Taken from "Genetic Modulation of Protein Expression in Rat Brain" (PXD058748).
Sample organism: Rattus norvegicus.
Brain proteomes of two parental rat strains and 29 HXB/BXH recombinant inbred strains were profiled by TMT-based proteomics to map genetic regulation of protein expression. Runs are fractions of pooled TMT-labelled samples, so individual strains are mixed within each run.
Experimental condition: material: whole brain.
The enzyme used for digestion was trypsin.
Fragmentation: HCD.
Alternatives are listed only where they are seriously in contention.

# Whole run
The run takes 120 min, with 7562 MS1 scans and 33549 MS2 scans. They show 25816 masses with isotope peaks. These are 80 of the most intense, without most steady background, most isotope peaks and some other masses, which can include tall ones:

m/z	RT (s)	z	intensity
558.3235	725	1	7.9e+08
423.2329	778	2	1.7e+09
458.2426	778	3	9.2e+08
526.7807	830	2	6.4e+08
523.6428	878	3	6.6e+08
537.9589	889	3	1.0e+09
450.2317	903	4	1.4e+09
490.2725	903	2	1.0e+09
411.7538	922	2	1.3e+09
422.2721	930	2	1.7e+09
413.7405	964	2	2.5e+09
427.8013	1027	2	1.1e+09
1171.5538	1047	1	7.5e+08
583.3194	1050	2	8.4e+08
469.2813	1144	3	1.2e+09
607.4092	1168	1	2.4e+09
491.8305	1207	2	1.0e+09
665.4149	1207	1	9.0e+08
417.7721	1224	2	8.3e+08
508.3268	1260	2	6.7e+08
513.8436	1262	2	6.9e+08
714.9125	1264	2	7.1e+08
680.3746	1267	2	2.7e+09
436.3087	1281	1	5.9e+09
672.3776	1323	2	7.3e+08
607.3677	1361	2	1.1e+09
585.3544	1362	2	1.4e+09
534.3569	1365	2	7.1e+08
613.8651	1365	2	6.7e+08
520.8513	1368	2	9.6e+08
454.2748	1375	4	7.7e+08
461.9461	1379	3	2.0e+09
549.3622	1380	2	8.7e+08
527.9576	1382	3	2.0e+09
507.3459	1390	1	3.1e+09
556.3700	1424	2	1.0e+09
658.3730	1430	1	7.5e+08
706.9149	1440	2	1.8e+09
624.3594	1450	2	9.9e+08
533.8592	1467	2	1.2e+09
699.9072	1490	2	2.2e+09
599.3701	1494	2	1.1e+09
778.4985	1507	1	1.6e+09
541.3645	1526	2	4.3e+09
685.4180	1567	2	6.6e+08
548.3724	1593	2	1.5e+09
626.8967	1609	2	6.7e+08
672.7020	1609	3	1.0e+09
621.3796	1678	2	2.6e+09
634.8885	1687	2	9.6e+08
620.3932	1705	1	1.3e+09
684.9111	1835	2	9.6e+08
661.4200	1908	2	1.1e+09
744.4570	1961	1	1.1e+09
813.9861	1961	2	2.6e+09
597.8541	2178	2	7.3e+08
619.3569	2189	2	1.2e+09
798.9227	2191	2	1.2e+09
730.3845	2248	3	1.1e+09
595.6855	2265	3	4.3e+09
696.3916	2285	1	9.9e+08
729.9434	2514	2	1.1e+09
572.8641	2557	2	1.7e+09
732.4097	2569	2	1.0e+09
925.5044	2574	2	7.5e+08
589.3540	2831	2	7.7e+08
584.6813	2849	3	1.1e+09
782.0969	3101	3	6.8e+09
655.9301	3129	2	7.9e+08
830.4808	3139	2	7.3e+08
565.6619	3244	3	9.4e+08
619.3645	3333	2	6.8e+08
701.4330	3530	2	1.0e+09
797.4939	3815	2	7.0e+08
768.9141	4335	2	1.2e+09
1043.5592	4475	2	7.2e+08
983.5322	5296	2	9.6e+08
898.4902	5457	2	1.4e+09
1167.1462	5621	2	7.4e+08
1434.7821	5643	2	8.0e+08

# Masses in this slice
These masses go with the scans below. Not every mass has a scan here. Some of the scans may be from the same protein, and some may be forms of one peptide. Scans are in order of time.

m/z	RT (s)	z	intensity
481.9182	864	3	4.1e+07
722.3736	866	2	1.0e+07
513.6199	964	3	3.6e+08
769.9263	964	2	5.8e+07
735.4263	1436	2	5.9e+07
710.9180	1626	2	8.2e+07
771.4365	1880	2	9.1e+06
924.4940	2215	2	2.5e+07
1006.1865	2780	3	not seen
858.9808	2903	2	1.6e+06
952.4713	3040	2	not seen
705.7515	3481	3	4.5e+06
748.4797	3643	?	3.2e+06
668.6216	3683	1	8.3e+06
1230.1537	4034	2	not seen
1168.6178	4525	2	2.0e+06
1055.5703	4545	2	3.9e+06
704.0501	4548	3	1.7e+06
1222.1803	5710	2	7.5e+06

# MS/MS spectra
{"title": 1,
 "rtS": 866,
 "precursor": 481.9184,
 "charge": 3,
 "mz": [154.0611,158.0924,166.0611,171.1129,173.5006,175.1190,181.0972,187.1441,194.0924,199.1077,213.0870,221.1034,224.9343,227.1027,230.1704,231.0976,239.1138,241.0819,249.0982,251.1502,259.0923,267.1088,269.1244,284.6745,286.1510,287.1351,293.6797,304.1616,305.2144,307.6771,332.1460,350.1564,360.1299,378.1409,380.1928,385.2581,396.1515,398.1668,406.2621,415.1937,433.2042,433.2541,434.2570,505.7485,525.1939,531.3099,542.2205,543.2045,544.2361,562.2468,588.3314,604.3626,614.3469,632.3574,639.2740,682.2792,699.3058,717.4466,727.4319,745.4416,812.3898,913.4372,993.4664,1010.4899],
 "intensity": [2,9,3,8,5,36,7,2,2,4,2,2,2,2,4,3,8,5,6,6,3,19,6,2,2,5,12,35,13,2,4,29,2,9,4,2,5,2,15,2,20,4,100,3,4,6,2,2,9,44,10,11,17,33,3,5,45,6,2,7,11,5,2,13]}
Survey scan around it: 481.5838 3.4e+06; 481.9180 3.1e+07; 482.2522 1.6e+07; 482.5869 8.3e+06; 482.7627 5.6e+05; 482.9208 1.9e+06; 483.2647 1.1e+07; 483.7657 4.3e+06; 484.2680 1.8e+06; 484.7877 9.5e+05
Best hit: (+304.21)-EPTIHEEER
P(correct): 99%
Other contenders: none
Protein: Voltage-dependent R-type calcium channel subunit alpha-1E (Cacna1e, Q07652)
Marked peaks: 158.0924: y1-NH3+, 171.1129: int(PT-CO), 175.1190: y1+, 181.0972: int(PT-H2O), 199.1077: int(PT), 231.0976: int(EE-CO), 239.1138: int(HE-CO), 241.0819: int(EE-H2O), 249.0982: int(HE-H2O), 251.1502: int(IH), 259.0923: int(EE), 267.1088: int(HE), 286.1510: y2-H2O+, 287.1351: y2-NH3+, 304.1616: y2+, 305.2144: cleaved tag, 350.1564: y5++, 378.1409: int(HEE-H2O), 380.1928: int(IHE), 396.1515: int(HEE), 406.2621: a1+, 415.1937: y3-H2O+, 433.2042: y3+, 434.2570: b1+, 505.7485: y8++, 525.1939: int(HEEE), 531.3099: b2+, 544.2361: y4-H2O+, 562.2468: y4+, 604.3626: a3+, 614.3469: b3-H2O+, 632.3574: b3+, 682.2792: y5-NH3+, 699.3058: y5+, 717.4466: a4+, 727.4319: b4-H2O+, 745.4416: b4+, 812.3898: y6+, 913.4372: y7+, 993.4664: y8-NH3+, 1010.4899: y8+

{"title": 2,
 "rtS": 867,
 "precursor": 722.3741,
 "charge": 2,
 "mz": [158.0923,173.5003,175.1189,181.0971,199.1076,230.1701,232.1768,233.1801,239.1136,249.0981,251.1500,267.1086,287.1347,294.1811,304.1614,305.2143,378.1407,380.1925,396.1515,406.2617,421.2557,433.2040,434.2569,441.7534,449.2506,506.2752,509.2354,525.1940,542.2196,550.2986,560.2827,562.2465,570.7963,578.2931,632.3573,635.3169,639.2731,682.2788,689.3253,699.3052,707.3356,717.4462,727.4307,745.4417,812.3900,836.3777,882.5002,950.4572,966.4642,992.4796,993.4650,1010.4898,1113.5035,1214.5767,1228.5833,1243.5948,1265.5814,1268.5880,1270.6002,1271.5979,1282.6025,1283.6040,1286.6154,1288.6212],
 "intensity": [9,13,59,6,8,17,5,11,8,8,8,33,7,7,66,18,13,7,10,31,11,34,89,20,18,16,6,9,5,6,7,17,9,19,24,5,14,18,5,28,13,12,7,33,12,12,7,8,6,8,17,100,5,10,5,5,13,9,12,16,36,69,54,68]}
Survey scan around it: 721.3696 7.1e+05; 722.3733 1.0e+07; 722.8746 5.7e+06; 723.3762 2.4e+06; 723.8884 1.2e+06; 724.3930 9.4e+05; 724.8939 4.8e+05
The same neutral mass as scan 1, at another charge and at about the same time. The peaks in common include scan 1's b4+, y1+, y2+, y3+, y4+, y5+, y6+ and y8+.
Best hit: (+304.21)-EPTIHEEER
P(correct): 99%
Other contenders: none
Protein: Voltage-dependent R-type calcium channel subunit alpha-1E (Cacna1e, Q07652)
Marked peaks: 158.0923: y1-NH3+, 175.1189: y1+, 181.0971: int(PT-H2O), 199.1076: int(PT), 239.1136: int(HE-CO), 249.0981: int(HE-H2O), 251.1500: int(IH), 267.1086: int(HE), 287.1347: y2-NH3+, 304.1614: y2+, 305.2143: cleaved tag, 378.1407: int(HEE-H2O), 380.1925: int(IHE), 396.1515: int(HEE), 406.2617: a1+, 433.2040: y3+, 434.2569: b1+, 441.7534: b5++, 449.2506: int(PTIH), 506.2752: b6++, 509.2354: int(IHEE), 525.1940: int(HEEE), 562.2465: y4+, 570.7963: b7++, 578.2931: int(PTIHE), 632.3573: b3+, 635.3169: b8++, 682.2788: y5-NH3+, 699.3052: y5+, 707.3356: int(PTIHEE), 717.4462: a4+, 727.4307: b4-H2O+, 745.4417: b4+, 812.3900: y6+, 882.5002: b5+, 992.4796: y8-H2O+, 993.4650: y8-NH3+, 1010.4898: y8+

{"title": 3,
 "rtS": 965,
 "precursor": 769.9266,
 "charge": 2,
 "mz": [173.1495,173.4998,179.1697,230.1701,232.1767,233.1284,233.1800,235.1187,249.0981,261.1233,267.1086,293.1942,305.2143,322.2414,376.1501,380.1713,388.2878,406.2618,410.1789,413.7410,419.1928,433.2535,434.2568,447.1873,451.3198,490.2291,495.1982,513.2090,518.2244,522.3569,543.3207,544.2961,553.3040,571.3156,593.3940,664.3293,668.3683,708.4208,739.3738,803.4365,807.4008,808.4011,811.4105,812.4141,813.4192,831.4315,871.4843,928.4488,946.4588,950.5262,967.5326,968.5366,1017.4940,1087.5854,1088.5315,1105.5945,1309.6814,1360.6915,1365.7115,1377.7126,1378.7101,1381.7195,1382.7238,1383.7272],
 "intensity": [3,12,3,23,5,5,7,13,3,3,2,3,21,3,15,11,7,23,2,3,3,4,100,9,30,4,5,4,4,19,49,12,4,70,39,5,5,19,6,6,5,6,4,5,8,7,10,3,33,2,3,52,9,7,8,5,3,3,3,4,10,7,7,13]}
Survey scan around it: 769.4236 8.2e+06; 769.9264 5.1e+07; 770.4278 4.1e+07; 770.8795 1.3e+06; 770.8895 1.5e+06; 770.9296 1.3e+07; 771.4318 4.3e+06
Best hit: (+304.21)-EHPYDAAK(+304.21)
P(correct): 99%
Other contenders: none
Protein: V-type proton ATPase subunit F (Atp6v1f, P50408)
Marked peaks: 233.1284: int(PY-CO), 235.1187: int(HP), 261.1233: int(PY), 305.2143: cleaved tag, 376.1501: int(PYD), 406.2618: a1+, 434.2568: b1+, 447.1873: int(PYDA), 451.3198: y1+, 513.2090: int(HPYD), 518.2244: int(PYDAA), 522.3569: y2+, 543.3207: a2+, 544.2961: y7-H2O++, 553.3040: y7++, 571.3156: b2+, 593.3940: y3+, 668.3683: b3+, 708.4208: y4+, 803.4365: a4+, 813.4192: b4-H2O+, 831.4315: b4+, 871.4843: y5+, 928.4488: b5-H2O+, 946.4588: b5+, 950.5262: y6-H2O+, 968.5366: y6+, 1017.4940: b6+, 1087.5854: y7-H2O+, 1088.5315: b7+, 1105.5945: y7+

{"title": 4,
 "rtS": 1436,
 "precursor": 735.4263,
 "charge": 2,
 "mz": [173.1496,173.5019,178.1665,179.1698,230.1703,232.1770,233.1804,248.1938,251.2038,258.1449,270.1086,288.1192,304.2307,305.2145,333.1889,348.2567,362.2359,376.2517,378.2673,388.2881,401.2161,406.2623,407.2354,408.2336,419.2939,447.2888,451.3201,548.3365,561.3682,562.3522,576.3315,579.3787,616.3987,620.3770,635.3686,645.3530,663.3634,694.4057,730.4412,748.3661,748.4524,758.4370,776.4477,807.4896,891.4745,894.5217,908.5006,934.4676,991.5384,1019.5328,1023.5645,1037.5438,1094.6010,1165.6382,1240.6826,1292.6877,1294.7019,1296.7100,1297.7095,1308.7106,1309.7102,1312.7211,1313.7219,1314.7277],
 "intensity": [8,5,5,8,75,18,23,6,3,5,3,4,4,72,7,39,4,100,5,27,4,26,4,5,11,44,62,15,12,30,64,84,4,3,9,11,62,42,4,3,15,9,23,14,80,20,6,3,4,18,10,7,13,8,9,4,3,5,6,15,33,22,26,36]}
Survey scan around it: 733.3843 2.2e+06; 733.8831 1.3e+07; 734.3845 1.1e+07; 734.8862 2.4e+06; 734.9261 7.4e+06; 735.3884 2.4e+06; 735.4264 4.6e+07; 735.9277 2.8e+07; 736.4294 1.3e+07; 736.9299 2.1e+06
Best hit: (+304.21)-AAESIDQK(+304.21)
P(correct): 99%
Other contenders: none
Protein: Formin-binding protein 1 (Fnbp1, Q8R511)
Marked peaks: 270.1086: int(AES-H2O), 288.1192: int(AES), 305.2145: cleaved tag, 348.2567: a1+, 376.2517: b1+, 419.2939: a2+, 447.2888: b2+, 451.3201: y1+, 548.3365: a3+, 561.3682: y2-H2O+, 562.3522: y2-NH3+, 576.3315: b3+, 579.3787: y2+, 635.3686: a4+, 645.3530: b4-H2O+, 663.3634: b4+, 694.4057: y3+, 748.4524: a5+, 758.4370: b5-H2O+, 776.4477: b5+, 807.4896: y4+, 891.4745: b6+, 894.5217: y5+, 991.5384: a7+, 1019.5328: b7+, 1023.5645: y6+, 1094.6010: y7+

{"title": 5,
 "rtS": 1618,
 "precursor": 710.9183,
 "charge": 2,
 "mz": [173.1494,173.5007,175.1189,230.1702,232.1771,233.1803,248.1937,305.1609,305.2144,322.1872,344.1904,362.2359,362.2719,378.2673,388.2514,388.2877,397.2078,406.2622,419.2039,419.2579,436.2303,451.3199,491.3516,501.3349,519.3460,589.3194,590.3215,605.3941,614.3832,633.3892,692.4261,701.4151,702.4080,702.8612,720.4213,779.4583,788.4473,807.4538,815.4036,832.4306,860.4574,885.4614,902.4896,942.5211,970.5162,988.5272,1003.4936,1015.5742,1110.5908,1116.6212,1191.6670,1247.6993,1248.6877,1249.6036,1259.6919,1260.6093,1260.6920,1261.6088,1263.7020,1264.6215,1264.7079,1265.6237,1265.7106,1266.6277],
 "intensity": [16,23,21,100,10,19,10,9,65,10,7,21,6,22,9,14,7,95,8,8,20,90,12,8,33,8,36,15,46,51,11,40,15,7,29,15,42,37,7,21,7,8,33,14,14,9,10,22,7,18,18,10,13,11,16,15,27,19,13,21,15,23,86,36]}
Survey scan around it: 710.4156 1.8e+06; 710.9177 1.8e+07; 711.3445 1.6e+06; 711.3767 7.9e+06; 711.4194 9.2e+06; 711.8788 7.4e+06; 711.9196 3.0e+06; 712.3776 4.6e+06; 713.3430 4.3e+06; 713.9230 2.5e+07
Best hit: (+304.21)-TLNSSYK(+304.21)
P(correct): 99%
Other contenders: none
Protein: NADH-ubiquinone oxidoreductase chain 5 (Mt-nd5, P11661)
Marked peaks: 305.2144: cleaved tag, 378.2673: a1+, 406.2622: b1+, 451.3199: y1+, 491.3516: a2+, 501.3349: b2-H2O+, 519.3460: b2+, 605.3941: a3+, 614.3832: y2+, 633.3892: b3+, 692.4261: a4+, 701.4151: y3+, 702.4080: precursor-NH3++, 720.4213: b4+, 779.4583: a5+, 788.4473: y4+, 807.4538: b5+, 885.4614: y5-NH3+, 902.4896: y5+, 942.5211: a6+, 970.5162: b6+, 1015.5742: y6+
Looks chimeric with: (+304.21)-NGNPVAENFR [z=2] - 175.1189: y1+, 322.1872: y2+, 436.2303: y3+, 590.3215: b3+, 832.4306: y7+, 1003.4936: y9+

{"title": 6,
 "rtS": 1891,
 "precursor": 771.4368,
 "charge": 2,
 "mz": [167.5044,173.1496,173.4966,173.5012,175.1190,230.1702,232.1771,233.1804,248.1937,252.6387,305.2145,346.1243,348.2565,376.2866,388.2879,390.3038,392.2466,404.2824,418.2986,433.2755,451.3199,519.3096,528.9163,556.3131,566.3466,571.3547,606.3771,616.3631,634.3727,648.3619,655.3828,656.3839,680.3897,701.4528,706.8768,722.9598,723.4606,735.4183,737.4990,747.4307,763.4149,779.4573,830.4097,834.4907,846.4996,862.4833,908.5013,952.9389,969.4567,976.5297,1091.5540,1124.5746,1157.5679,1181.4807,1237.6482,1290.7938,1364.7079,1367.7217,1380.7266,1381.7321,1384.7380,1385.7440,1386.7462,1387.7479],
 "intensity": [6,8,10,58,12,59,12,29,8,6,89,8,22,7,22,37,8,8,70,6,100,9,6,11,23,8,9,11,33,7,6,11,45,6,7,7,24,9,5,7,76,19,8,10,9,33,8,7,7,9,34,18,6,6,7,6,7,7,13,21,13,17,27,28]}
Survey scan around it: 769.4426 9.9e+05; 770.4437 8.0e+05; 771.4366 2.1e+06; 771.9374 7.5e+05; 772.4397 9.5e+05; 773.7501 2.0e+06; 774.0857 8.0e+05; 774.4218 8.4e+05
Best hit: (+304.21)-LSEEVNDK(+304.21)
P(correct): 99%
Other contenders: none
Protein: E3 UFM1-protein ligase 1 (Ufl1, B2GV24)
Marked peaks: 305.2145: cleaved tag, 346.1243: int(SEE), 390.3038: a1+, 418.2986: b1+, 451.3199: y1+, 566.3466: y2+, 606.3771: a3+, 616.3631: b3-H2O+, 634.3727: b3+, 680.3897: y3+, 735.4183: a4+, 763.4149: b4+, 779.4573: y4+, 834.4907: a5+, 862.4833: b5+, 908.5013: y5+, 976.5297: b6+, 1091.5540: b7+, 1124.5746: y7+

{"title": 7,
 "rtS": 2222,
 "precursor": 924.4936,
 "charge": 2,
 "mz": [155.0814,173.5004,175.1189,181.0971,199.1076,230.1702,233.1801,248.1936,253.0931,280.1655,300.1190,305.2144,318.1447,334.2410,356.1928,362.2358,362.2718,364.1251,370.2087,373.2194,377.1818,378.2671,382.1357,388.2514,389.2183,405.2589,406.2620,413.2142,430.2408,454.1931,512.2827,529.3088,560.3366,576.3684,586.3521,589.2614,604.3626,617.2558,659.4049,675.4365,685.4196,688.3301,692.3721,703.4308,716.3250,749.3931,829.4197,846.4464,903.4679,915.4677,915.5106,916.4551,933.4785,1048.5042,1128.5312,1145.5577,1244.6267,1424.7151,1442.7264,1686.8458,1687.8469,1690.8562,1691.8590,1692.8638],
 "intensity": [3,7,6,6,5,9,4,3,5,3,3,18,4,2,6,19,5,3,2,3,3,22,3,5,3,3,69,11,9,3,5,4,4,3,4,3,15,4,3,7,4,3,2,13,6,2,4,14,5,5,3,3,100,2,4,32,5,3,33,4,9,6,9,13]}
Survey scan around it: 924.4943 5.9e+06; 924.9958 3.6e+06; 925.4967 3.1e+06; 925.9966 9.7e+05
Best hit: (+304.21)-TPTVPDSPGYVGPTR
P(correct): 99%
Other contenders: none
Protein: MTSS I-BAR domain containing 2 (Mtss2, D4A3S6)
Marked peaks: 155.0814: int(PG), 175.1189: y1+, 181.0971: int(PT-H2O), 199.1076: int(PT), 300.1190: int(PDS), 305.2144: cleaved tag, 318.1447: int(PGY), 356.1928: y3-NH3+, 373.2194: y3+, 377.1818: int(GYVG), 378.2671: a1+, 406.2620: b1+, 413.2142: y4-NH3+, 430.2408: y4+, 454.1931: int(PDSPG), 512.2827: y5-NH3+, 529.3088: y5+, 576.3684: a3+, 586.3521: b3-H2O+, 604.3626: b3+, 617.2558: int(PDSPGY), 675.4365: a4+, 685.4196: b4-H2O+, 692.3721: y6+, 703.4308: b4+, 749.3931: y7+, 829.4197: y8-NH3+, 846.4464: y8+, 915.4677: y9-H2O+, 915.5106: b6+, 916.4551: y9-NH3+, 933.4785: y9+, 1048.5042: y10+, 1128.5312: y11-NH3+, 1145.5577: y11+, 1244.6267: y12+, 1424.7151: y14-H2O+, 1442.7264: y14+

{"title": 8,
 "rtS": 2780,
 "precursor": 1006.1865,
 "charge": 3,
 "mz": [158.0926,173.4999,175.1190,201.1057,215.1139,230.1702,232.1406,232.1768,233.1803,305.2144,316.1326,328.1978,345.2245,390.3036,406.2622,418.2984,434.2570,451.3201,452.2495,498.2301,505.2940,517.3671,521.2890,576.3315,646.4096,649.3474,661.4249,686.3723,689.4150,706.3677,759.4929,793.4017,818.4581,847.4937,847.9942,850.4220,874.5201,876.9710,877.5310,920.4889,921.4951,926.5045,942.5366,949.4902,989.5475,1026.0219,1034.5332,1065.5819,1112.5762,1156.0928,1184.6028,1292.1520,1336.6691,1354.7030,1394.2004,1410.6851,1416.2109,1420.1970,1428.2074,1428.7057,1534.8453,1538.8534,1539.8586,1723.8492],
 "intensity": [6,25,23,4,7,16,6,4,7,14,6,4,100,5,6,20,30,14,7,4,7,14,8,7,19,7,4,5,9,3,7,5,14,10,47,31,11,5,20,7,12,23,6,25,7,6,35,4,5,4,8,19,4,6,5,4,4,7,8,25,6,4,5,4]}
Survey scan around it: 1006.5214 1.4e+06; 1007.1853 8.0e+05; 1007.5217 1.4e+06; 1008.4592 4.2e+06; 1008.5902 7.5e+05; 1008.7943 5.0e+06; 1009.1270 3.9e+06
Best hit: (+304.21)-ESQGSGVPMSGPNLSTTRPIQQDLGR
P(correct): 99%
Other contenders: none
Protein: Voltage-dependent P/Q-type calcium channel subunit alpha-1A (Cacna1a, P54282)
Marked peaks: 158.0926: y1-NH3+, 175.1190: y1+, 215.1139: y2-NH3+, 232.1406: y2+, 305.2144: cleaved tag, 316.1326: int(PMS), 328.1978: y3-NH3+, 345.2245: y3+, 406.2622: a1+, 434.2570: b1+, 521.2890: b2+, 649.3474: b3+, 686.3723: y12++, 706.3677: b4+, 793.4017: b5+, 850.4220: b6+, 876.9710: y16++, 920.4889: y17++, 921.4951: a7+, 926.5045: y8+, 949.4902: b7+, 1026.0219: y19-NH3++, 1034.5332: y19++, 1065.5819: y9-NH3+, 1112.5762: y21++, 1156.0928: y22++, 1184.6028: y23++, 1292.1520: y25++, 1336.6691: b23++, 1354.7030: y12-NH3+

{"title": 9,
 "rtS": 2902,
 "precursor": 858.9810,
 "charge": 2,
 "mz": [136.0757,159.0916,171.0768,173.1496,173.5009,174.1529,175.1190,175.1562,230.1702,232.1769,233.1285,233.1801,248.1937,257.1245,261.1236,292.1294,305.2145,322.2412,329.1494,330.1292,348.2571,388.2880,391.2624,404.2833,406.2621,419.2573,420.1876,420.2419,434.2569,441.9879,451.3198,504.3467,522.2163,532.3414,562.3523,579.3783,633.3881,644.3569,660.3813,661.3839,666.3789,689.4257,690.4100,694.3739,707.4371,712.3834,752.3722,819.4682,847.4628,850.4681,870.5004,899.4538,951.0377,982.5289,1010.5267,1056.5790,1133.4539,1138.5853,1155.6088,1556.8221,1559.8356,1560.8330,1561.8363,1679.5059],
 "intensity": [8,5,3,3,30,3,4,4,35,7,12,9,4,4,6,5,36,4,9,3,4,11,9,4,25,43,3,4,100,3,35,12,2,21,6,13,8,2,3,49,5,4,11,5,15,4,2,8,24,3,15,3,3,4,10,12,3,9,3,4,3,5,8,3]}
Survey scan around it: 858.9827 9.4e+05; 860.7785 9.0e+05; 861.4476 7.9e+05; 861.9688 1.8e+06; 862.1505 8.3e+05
Best hit: (+304.21)-NLEWYQQK(+304.21)
P(correct): 99%
Other contenders: none
Protein: Ig-like domain-containing protein (ENSRNOG00000070810, D3ZMS7)
Marked peaks: 136.0757: immonium Y, 159.0916: immonium W, 257.1245: int(QQ), 292.1294: int(YQ), 305.2145: cleaved tag, 391.2624: a1+, 419.2573: b1+, 420.1876: int(YQQ), 451.3198: y1+, 504.3467: a2+, 532.3414: b2+, 562.3523: y2-NH3+, 579.3783: y2+, 633.3881: a3+, 644.3569: b3-NH3+, 661.3839: b3+, 689.4257: y3-H2O+, 690.4100: y3-NH3+, 707.4371: y3+, 819.4682: a4+, 847.4628: b4+, 850.4681: precursor-NH3++, 870.5004: y4+, 982.5289: a5+, 1010.5267: b5+, 1056.5790: y5+, 1138.5853: b6+

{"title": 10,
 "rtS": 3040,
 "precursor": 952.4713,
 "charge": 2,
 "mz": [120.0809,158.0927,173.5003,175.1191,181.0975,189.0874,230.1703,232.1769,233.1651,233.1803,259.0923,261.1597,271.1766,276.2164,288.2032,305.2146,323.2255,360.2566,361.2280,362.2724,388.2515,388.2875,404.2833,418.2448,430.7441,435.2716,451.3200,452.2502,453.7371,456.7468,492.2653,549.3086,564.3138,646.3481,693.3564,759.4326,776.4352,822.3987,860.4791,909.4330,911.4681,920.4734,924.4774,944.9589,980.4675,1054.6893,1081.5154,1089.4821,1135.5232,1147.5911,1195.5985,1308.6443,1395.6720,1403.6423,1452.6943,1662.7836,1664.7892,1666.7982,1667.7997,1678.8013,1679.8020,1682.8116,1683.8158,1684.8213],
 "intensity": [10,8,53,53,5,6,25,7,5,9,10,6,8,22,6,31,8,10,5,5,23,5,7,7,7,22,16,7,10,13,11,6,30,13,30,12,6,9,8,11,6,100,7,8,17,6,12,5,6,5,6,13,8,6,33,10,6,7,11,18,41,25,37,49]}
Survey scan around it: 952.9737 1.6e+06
Best hit: (+304.21)-M(+15.99)GSNLTASEEEFLR
P(correct): 99%
Other contenders: none
Protein: Beta-catenin-interacting protein 1 (Ctnnbip1, F7FAS9)
Marked peaks: 120.0809: immonium F, 158.0927: y1-NH3+, 175.1191: y1+, 271.1766: y2-NH3+, 288.2032: y2+, 305.2146: cleaved tag, 418.2448: y3-NH3+, 435.2716: y3+, 452.2502: b1+, 564.3138: y4+, 646.3481: b4-CH4SO+, 693.3564: y5+, 759.4326: b5-CH4SO+, 822.3987: y6+, 860.4791: b6-CH4SO+, 909.4330: y7+, 920.4734: precursor-CH4SO++, 924.4774: b6+, 980.4675: y8+, 1081.5154: y9+, 1147.5911: b9-CH4SO+, 1308.6443: y11+, 1395.6720: y12+, 1452.6943: y13+

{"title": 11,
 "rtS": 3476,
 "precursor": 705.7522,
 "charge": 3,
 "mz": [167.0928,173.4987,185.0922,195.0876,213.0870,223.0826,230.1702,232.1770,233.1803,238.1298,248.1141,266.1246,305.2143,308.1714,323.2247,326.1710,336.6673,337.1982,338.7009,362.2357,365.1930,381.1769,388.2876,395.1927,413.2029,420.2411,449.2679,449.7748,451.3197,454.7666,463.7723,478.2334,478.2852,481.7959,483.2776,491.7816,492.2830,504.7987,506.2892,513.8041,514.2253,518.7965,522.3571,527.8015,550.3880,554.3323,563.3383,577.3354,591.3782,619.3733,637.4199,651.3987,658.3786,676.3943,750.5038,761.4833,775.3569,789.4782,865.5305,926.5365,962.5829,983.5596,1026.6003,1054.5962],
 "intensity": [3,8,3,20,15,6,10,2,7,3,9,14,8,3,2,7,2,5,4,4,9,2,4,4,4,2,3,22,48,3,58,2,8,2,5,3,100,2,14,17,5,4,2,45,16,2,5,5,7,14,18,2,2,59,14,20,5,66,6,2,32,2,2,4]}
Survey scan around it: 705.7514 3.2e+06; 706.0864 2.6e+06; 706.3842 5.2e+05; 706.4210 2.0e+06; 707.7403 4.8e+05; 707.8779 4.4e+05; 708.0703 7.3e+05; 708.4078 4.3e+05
Best hit: (+304.21)-GSGIGLHGAVPDLSVK(+304.21)
P(correct): 99%
Other contenders: none
Protein: AHNAK nucleoprotein (Ahnak, A0ABK0LFP9)
Marked peaks: 167.0928: int(HG-CO), 185.0922: int(PD-CO), 195.0876: int(HG), 213.0870: int(PD), 266.1246: int(HGA), 305.2143: cleaved tag, 308.1714: int(GLH), 326.1710: int(PDL), 362.2357: b1+, 365.1930: int(GLHG), 413.2029: int(PDLS), 449.2679: b2+, 451.3197: y1+, 454.7666: b7-H2O++, 463.7723: b7++, 481.7959: y6++, 483.2776: b8-H2O++, 492.2830: b8++, 506.2892: b3+, 518.7965: b9-H2O++, 527.8015: b9++, 550.3880: y2+, 577.3354: b10++, 591.3782: a4+, 619.3733: b4+, 637.4199: y3+, 658.3786: b5-H2O+, 676.3943: b5+, 750.5038: y4+, 761.4833: a6+, 789.4782: b6+, 865.5305: y5+, 926.5365: b7+, 962.5829: y6+, 983.5596: b8+, 1026.6003: a9+, 1054.5962: b9+

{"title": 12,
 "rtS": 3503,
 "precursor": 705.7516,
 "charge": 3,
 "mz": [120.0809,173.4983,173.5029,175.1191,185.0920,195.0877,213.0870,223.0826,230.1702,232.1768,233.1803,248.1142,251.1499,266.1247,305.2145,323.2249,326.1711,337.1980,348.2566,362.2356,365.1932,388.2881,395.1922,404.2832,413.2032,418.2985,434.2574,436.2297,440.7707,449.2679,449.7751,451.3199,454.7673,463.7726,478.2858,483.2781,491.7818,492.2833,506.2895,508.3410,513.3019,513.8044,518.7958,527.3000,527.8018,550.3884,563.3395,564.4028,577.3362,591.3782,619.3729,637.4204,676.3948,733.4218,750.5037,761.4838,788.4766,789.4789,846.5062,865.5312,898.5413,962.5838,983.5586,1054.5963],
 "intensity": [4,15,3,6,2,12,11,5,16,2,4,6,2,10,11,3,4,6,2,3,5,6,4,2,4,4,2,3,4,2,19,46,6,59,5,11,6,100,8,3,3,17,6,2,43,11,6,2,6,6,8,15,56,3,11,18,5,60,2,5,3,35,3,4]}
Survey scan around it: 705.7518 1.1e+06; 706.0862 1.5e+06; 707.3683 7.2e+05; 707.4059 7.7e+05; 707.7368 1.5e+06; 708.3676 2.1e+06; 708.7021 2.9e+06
Same precursor as scan 11 and at about the same time. The peaks in common include scan 11's b9++, b10++, y1+, y2+, y3+, y4+, y5+ and y6+.
Best hit: (+304.21)-GSGIGLHGAVPDLSVK(+304.21)
P(correct): 99%
Other contenders: none
Protein: AHNAK nucleoprotein (Ahnak, A0ABK0LFP9)
Marked peaks: 185.0920: int(PD-CO), 195.0877: int(HG), 213.0870: int(PD), 251.1499: int(LH), 266.1247: int(HGA), 305.2145: cleaved tag, 326.1711: int(PDL), 362.2356: b1+, 365.1932: int(GLHG), 413.2032: int(PDLS), 449.2679: b2+, 451.3199: y1+, 454.7673: b7-H2O++, 463.7726: b7++, 483.2781: b8-H2O++, 492.2833: b8++, 506.2895: b3+, 518.7958: b9-H2O++, 527.8018: b9++, 550.3884: y2+, 577.3362: b10++, 591.3782: a4+, 619.3729: b4+, 637.4204: y3+, 676.3948: b5+, 750.5037: y4+, 761.4838: a6+, 789.4789: b6+, 865.5312: y5+, 962.5838: y6+, 983.5586: b8+, 1054.5963: b9+

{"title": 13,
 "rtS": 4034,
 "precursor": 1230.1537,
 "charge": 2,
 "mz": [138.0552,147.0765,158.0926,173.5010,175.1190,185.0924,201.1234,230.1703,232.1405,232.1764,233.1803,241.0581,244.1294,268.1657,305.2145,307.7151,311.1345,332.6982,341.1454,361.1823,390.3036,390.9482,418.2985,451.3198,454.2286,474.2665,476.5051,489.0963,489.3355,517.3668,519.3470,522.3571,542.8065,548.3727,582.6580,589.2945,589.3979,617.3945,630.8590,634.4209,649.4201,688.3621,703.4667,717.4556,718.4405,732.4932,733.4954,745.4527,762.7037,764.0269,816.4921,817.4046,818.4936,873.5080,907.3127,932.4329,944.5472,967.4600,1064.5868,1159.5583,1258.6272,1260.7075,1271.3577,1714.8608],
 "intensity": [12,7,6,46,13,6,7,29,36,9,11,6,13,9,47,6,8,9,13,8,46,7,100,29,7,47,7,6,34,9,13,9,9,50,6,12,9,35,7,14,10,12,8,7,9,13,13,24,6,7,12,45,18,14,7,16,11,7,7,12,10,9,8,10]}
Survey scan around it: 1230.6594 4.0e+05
Best hit: (+304.21)-LAQQAGATGVVNIDEVDLEGR
P(correct): 99%
Other contenders: none
Protein: Lamin B2 (Lmnb2, D3ZLC1)
Marked peaks: 158.0926: y1-NH3+, 175.1190: y1+, 232.1405: y2+, 305.2145: cleaved tag, 361.1823: y3+, 390.3036: a1+, 418.2985: b1+, 474.2665: y4+, 489.3355: b2+, 589.2945: y5+, 589.3979: a3+, 617.3945: b3+, 688.3621: y6+, 717.4556: a4+, 745.4527: b4+, 816.4921: b5+, 817.4046: y7+, 873.5080: b6+, 932.4329: y8+, 944.5472: b7+, 1159.5583: y10+, 1258.6272: y11+, 1714.8608: y17+

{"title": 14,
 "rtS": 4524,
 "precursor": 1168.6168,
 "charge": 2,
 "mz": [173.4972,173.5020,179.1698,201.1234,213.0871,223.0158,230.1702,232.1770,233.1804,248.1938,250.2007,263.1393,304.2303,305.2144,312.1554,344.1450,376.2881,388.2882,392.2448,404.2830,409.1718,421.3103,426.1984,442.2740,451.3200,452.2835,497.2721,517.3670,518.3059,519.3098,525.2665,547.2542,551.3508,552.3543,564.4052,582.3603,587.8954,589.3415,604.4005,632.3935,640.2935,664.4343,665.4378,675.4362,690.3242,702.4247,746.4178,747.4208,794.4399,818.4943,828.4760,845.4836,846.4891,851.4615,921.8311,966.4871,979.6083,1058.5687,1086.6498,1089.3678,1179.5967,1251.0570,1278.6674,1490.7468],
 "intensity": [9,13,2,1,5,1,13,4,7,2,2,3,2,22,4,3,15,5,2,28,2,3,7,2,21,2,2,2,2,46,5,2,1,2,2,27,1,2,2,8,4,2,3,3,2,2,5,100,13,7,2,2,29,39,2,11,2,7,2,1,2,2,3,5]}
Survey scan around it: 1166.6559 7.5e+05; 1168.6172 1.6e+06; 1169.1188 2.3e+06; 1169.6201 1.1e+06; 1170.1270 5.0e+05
Best hit: (+304.21)-VDIDVPDVNVDGPDMK(+304.21)
P(correct): 99%
Other contenders: none
Protein: AHNAK nucleoprotein (Ahnak, A0ABK0LFP9)
Marked peaks: 213.0871: int(PD), 305.2144: cleaved tag, 312.1554: int(DVP), 344.1450: int(DID), 376.2881: a1+, 404.2830: b1+, 426.1984: int(PDVN), 451.3200: y1+, 519.3098: b2+, 525.2665: int(PDVNV), 582.3603: y2+, 604.4005: a3+, 632.3935: b3+, 640.2935: int(PDVNVD), 747.4208: b4+, 794.4399: y4+, 818.4943: a5+, 828.4760: b5-H2O+, 846.4891: b5+, 851.4615: y5+, 966.4871: y6+, 1058.5687: b7+, 1179.5967: y8+, 1278.6674: y9+, 1490.7468: y11+

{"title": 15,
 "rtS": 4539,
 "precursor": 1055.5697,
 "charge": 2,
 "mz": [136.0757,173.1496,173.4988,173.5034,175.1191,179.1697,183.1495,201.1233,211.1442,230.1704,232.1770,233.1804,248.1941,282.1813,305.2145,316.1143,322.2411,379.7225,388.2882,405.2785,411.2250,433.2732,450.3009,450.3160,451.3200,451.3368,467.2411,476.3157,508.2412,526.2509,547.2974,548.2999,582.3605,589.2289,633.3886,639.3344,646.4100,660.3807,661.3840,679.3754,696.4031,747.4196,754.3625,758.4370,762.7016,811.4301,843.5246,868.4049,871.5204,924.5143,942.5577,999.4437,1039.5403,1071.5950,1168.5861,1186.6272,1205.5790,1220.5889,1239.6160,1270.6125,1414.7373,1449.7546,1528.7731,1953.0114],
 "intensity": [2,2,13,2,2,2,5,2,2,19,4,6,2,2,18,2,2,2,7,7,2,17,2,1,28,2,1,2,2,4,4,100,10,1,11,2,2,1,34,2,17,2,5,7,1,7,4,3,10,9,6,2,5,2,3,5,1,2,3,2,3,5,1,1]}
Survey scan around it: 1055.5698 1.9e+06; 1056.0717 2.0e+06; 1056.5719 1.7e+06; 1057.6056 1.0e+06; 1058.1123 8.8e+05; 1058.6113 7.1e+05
Best hit: (+304.21)-QDLPLAEDLDNMK(+304.21)
P(correct): 99%
Other contenders: none
Protein: Voltage-dependent P/Q-type calcium channel subunit alpha-1A (Cacna1a, P54282)
Marked peaks: 183.1495: int(LP-CO), 211.1442: int(LP), 282.1813: int(PLA), 305.2145: cleaved tag, 316.1143: int(AED), 405.2785: a1+, 411.2250: int(PLAE), 433.2732: b1+, 451.3200: y1+, 526.2509: int(PLAED), 548.2999: b2+, 582.3605: y2+, 633.3886: a3+, 639.3344: int(PLAEDL), 661.3840: b3+, 679.3754: y3-NH3+, 696.4031: y3+, 758.4370: b4+, 811.4301: y4+, 843.5246: a5+, 871.5204: b5+, 924.5143: y5+, 942.5577: b6+, 1039.5403: y6+, 1071.5950: b7+, 1168.5861: y7+, 1186.6272: b8+, 1239.6160: y8+, 1414.7373: b10+, 1449.7546: y10+, 1528.7731: b11+

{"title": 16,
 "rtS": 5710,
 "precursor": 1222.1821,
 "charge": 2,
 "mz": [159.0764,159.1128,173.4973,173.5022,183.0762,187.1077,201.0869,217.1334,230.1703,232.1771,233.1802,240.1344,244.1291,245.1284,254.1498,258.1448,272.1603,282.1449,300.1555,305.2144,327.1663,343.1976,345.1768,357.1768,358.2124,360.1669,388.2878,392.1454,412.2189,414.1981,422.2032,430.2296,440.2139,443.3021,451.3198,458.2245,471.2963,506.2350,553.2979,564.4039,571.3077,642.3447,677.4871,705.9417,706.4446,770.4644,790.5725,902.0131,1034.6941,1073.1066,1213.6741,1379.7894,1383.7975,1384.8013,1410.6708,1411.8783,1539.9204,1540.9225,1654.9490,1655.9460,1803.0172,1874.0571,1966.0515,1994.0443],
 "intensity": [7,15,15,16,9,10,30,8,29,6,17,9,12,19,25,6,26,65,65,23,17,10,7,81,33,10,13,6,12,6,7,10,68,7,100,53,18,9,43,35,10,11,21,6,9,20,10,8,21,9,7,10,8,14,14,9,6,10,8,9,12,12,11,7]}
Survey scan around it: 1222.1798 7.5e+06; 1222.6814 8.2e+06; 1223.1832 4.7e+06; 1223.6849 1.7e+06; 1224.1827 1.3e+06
Best hit: (+42.01)-ASVGTLAFDEYGRPFLIIK(+304.21)
P(correct): 99%
Other contenders: none
Protein: T-complex protein 1 subunit epsilon (Cct5, Q68FQ0)
Marked peaks: 159.0764: int(GT), 159.1128: int(SV-CO), 183.0762: b2-H2O+, 187.1077: int(SV), 201.0869: b2+, 217.1334: int(PF-CO), 240.1344: int(VGT-H2O), 244.1291: int(SVG), 245.1284: int(PF), 258.1448: int(VGT), 272.1603: a3+, 282.1449: b3-H2O+, 300.1555: b3+, 305.2144: cleaved tag, 343.1976: int(GTLA), 345.1768: int(SVGT), 357.1768: b4+, 358.2124: int(PFL), 392.1454: int(FDE), 430.2296: a5+, 440.2139: b5-H2O+, 451.3198: y1+, 458.2245: b5+, 471.2963: int(PFLI), 506.2350: int(EYGR), 553.2979: b6-H2O+, 564.4039: y2+, 571.3077: b6+, 642.3447: b7+, 677.4871: y3+, 705.9417: y9++, 706.4446: y9++ 13C, 770.4644: y10++, 790.5725: y4+, 1034.6941: y6+, 1213.6741: precursor-NH3++, 1539.9204: y10+, 1540.9225: y10+ 13C, 1654.9490: y11+, 1655.9460: y11+ 13C

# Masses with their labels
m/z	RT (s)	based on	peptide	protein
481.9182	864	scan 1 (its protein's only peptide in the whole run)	(+304.21)-EPTIHEEER	Cacna1e (rests on one peptide)
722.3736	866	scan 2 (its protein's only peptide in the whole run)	(+304.21)-EPTIHEEER	Cacna1e (rests on one peptide)
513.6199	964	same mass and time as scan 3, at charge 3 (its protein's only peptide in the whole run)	(+304.21)-EHPYDAAK(+304.21)	Atp6v1f (rests on one peptide)
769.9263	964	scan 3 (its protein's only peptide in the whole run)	(+304.21)-EHPYDAAK(+304.21)	Atp6v1f (rests on one peptide)
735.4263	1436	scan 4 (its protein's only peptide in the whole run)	(+304.21)-AAESIDQK(+304.21)	Fnbp1 (rests on one peptide)
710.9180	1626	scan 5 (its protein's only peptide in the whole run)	(+304.21)-TLNSSYK(+304.21)	Mt-nd5 (rests on one peptide)
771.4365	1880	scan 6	(+304.21)-LSEEVNDK(+304.21)	Ufl1
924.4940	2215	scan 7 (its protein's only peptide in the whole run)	(+304.21)-TPTVPDSPGYVGPTR	Mtss2 (rests on one peptide)
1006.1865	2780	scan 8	(+304.21)-ESQGSGVPMSGPNLSTTRPIQQDLGR	Cacna1a
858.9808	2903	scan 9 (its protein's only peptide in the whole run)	(+304.21)-NLEWYQQK(+304.21)	Ig-like domain-containing protein (D3ZMS7) (rests on one peptide)
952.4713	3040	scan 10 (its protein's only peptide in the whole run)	(+304.21)-M(+15.99)GSNLTASEEEFLR	Ctnnbip1 (rests on one peptide)
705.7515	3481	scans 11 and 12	(+304.21)-GSGIGLHGAVPDLSVK(+304.21)	Ahnak
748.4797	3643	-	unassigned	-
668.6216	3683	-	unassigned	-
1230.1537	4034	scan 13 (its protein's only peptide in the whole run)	(+304.21)-LAQQAGATGVVNIDEVDLEGR	Lmnb2 (rests on one peptide)
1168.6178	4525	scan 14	(+304.21)-VDIDVPDVNVDGPDMK(+304.21)	Ahnak
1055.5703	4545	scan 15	(+304.21)-QDLPLAEDLDNMK(+304.21)	Cacna1a
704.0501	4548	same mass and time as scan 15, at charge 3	(+304.21)-QDLPLAEDLDNMK(+304.21)	Cacna1a
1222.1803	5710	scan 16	(+42.01)-ASVGTLAFDEYGRPFLIIK(+304.21)	Cct5

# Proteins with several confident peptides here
- Scans 8 and 15: 2 peptides of Voltage-dependent P/Q-type calcium channel subunit alpha-1A (Cacna1a, P54282). These scans cover residues 989-1027 of its 2212 residues.
- Scans 11, 12 and 14: 2 peptides of AHNAK nucleoprotein (Ahnak, A0ABK0LFP9). These scans cover residues 4616-4631 and 5324-5339 of its 5678 residues.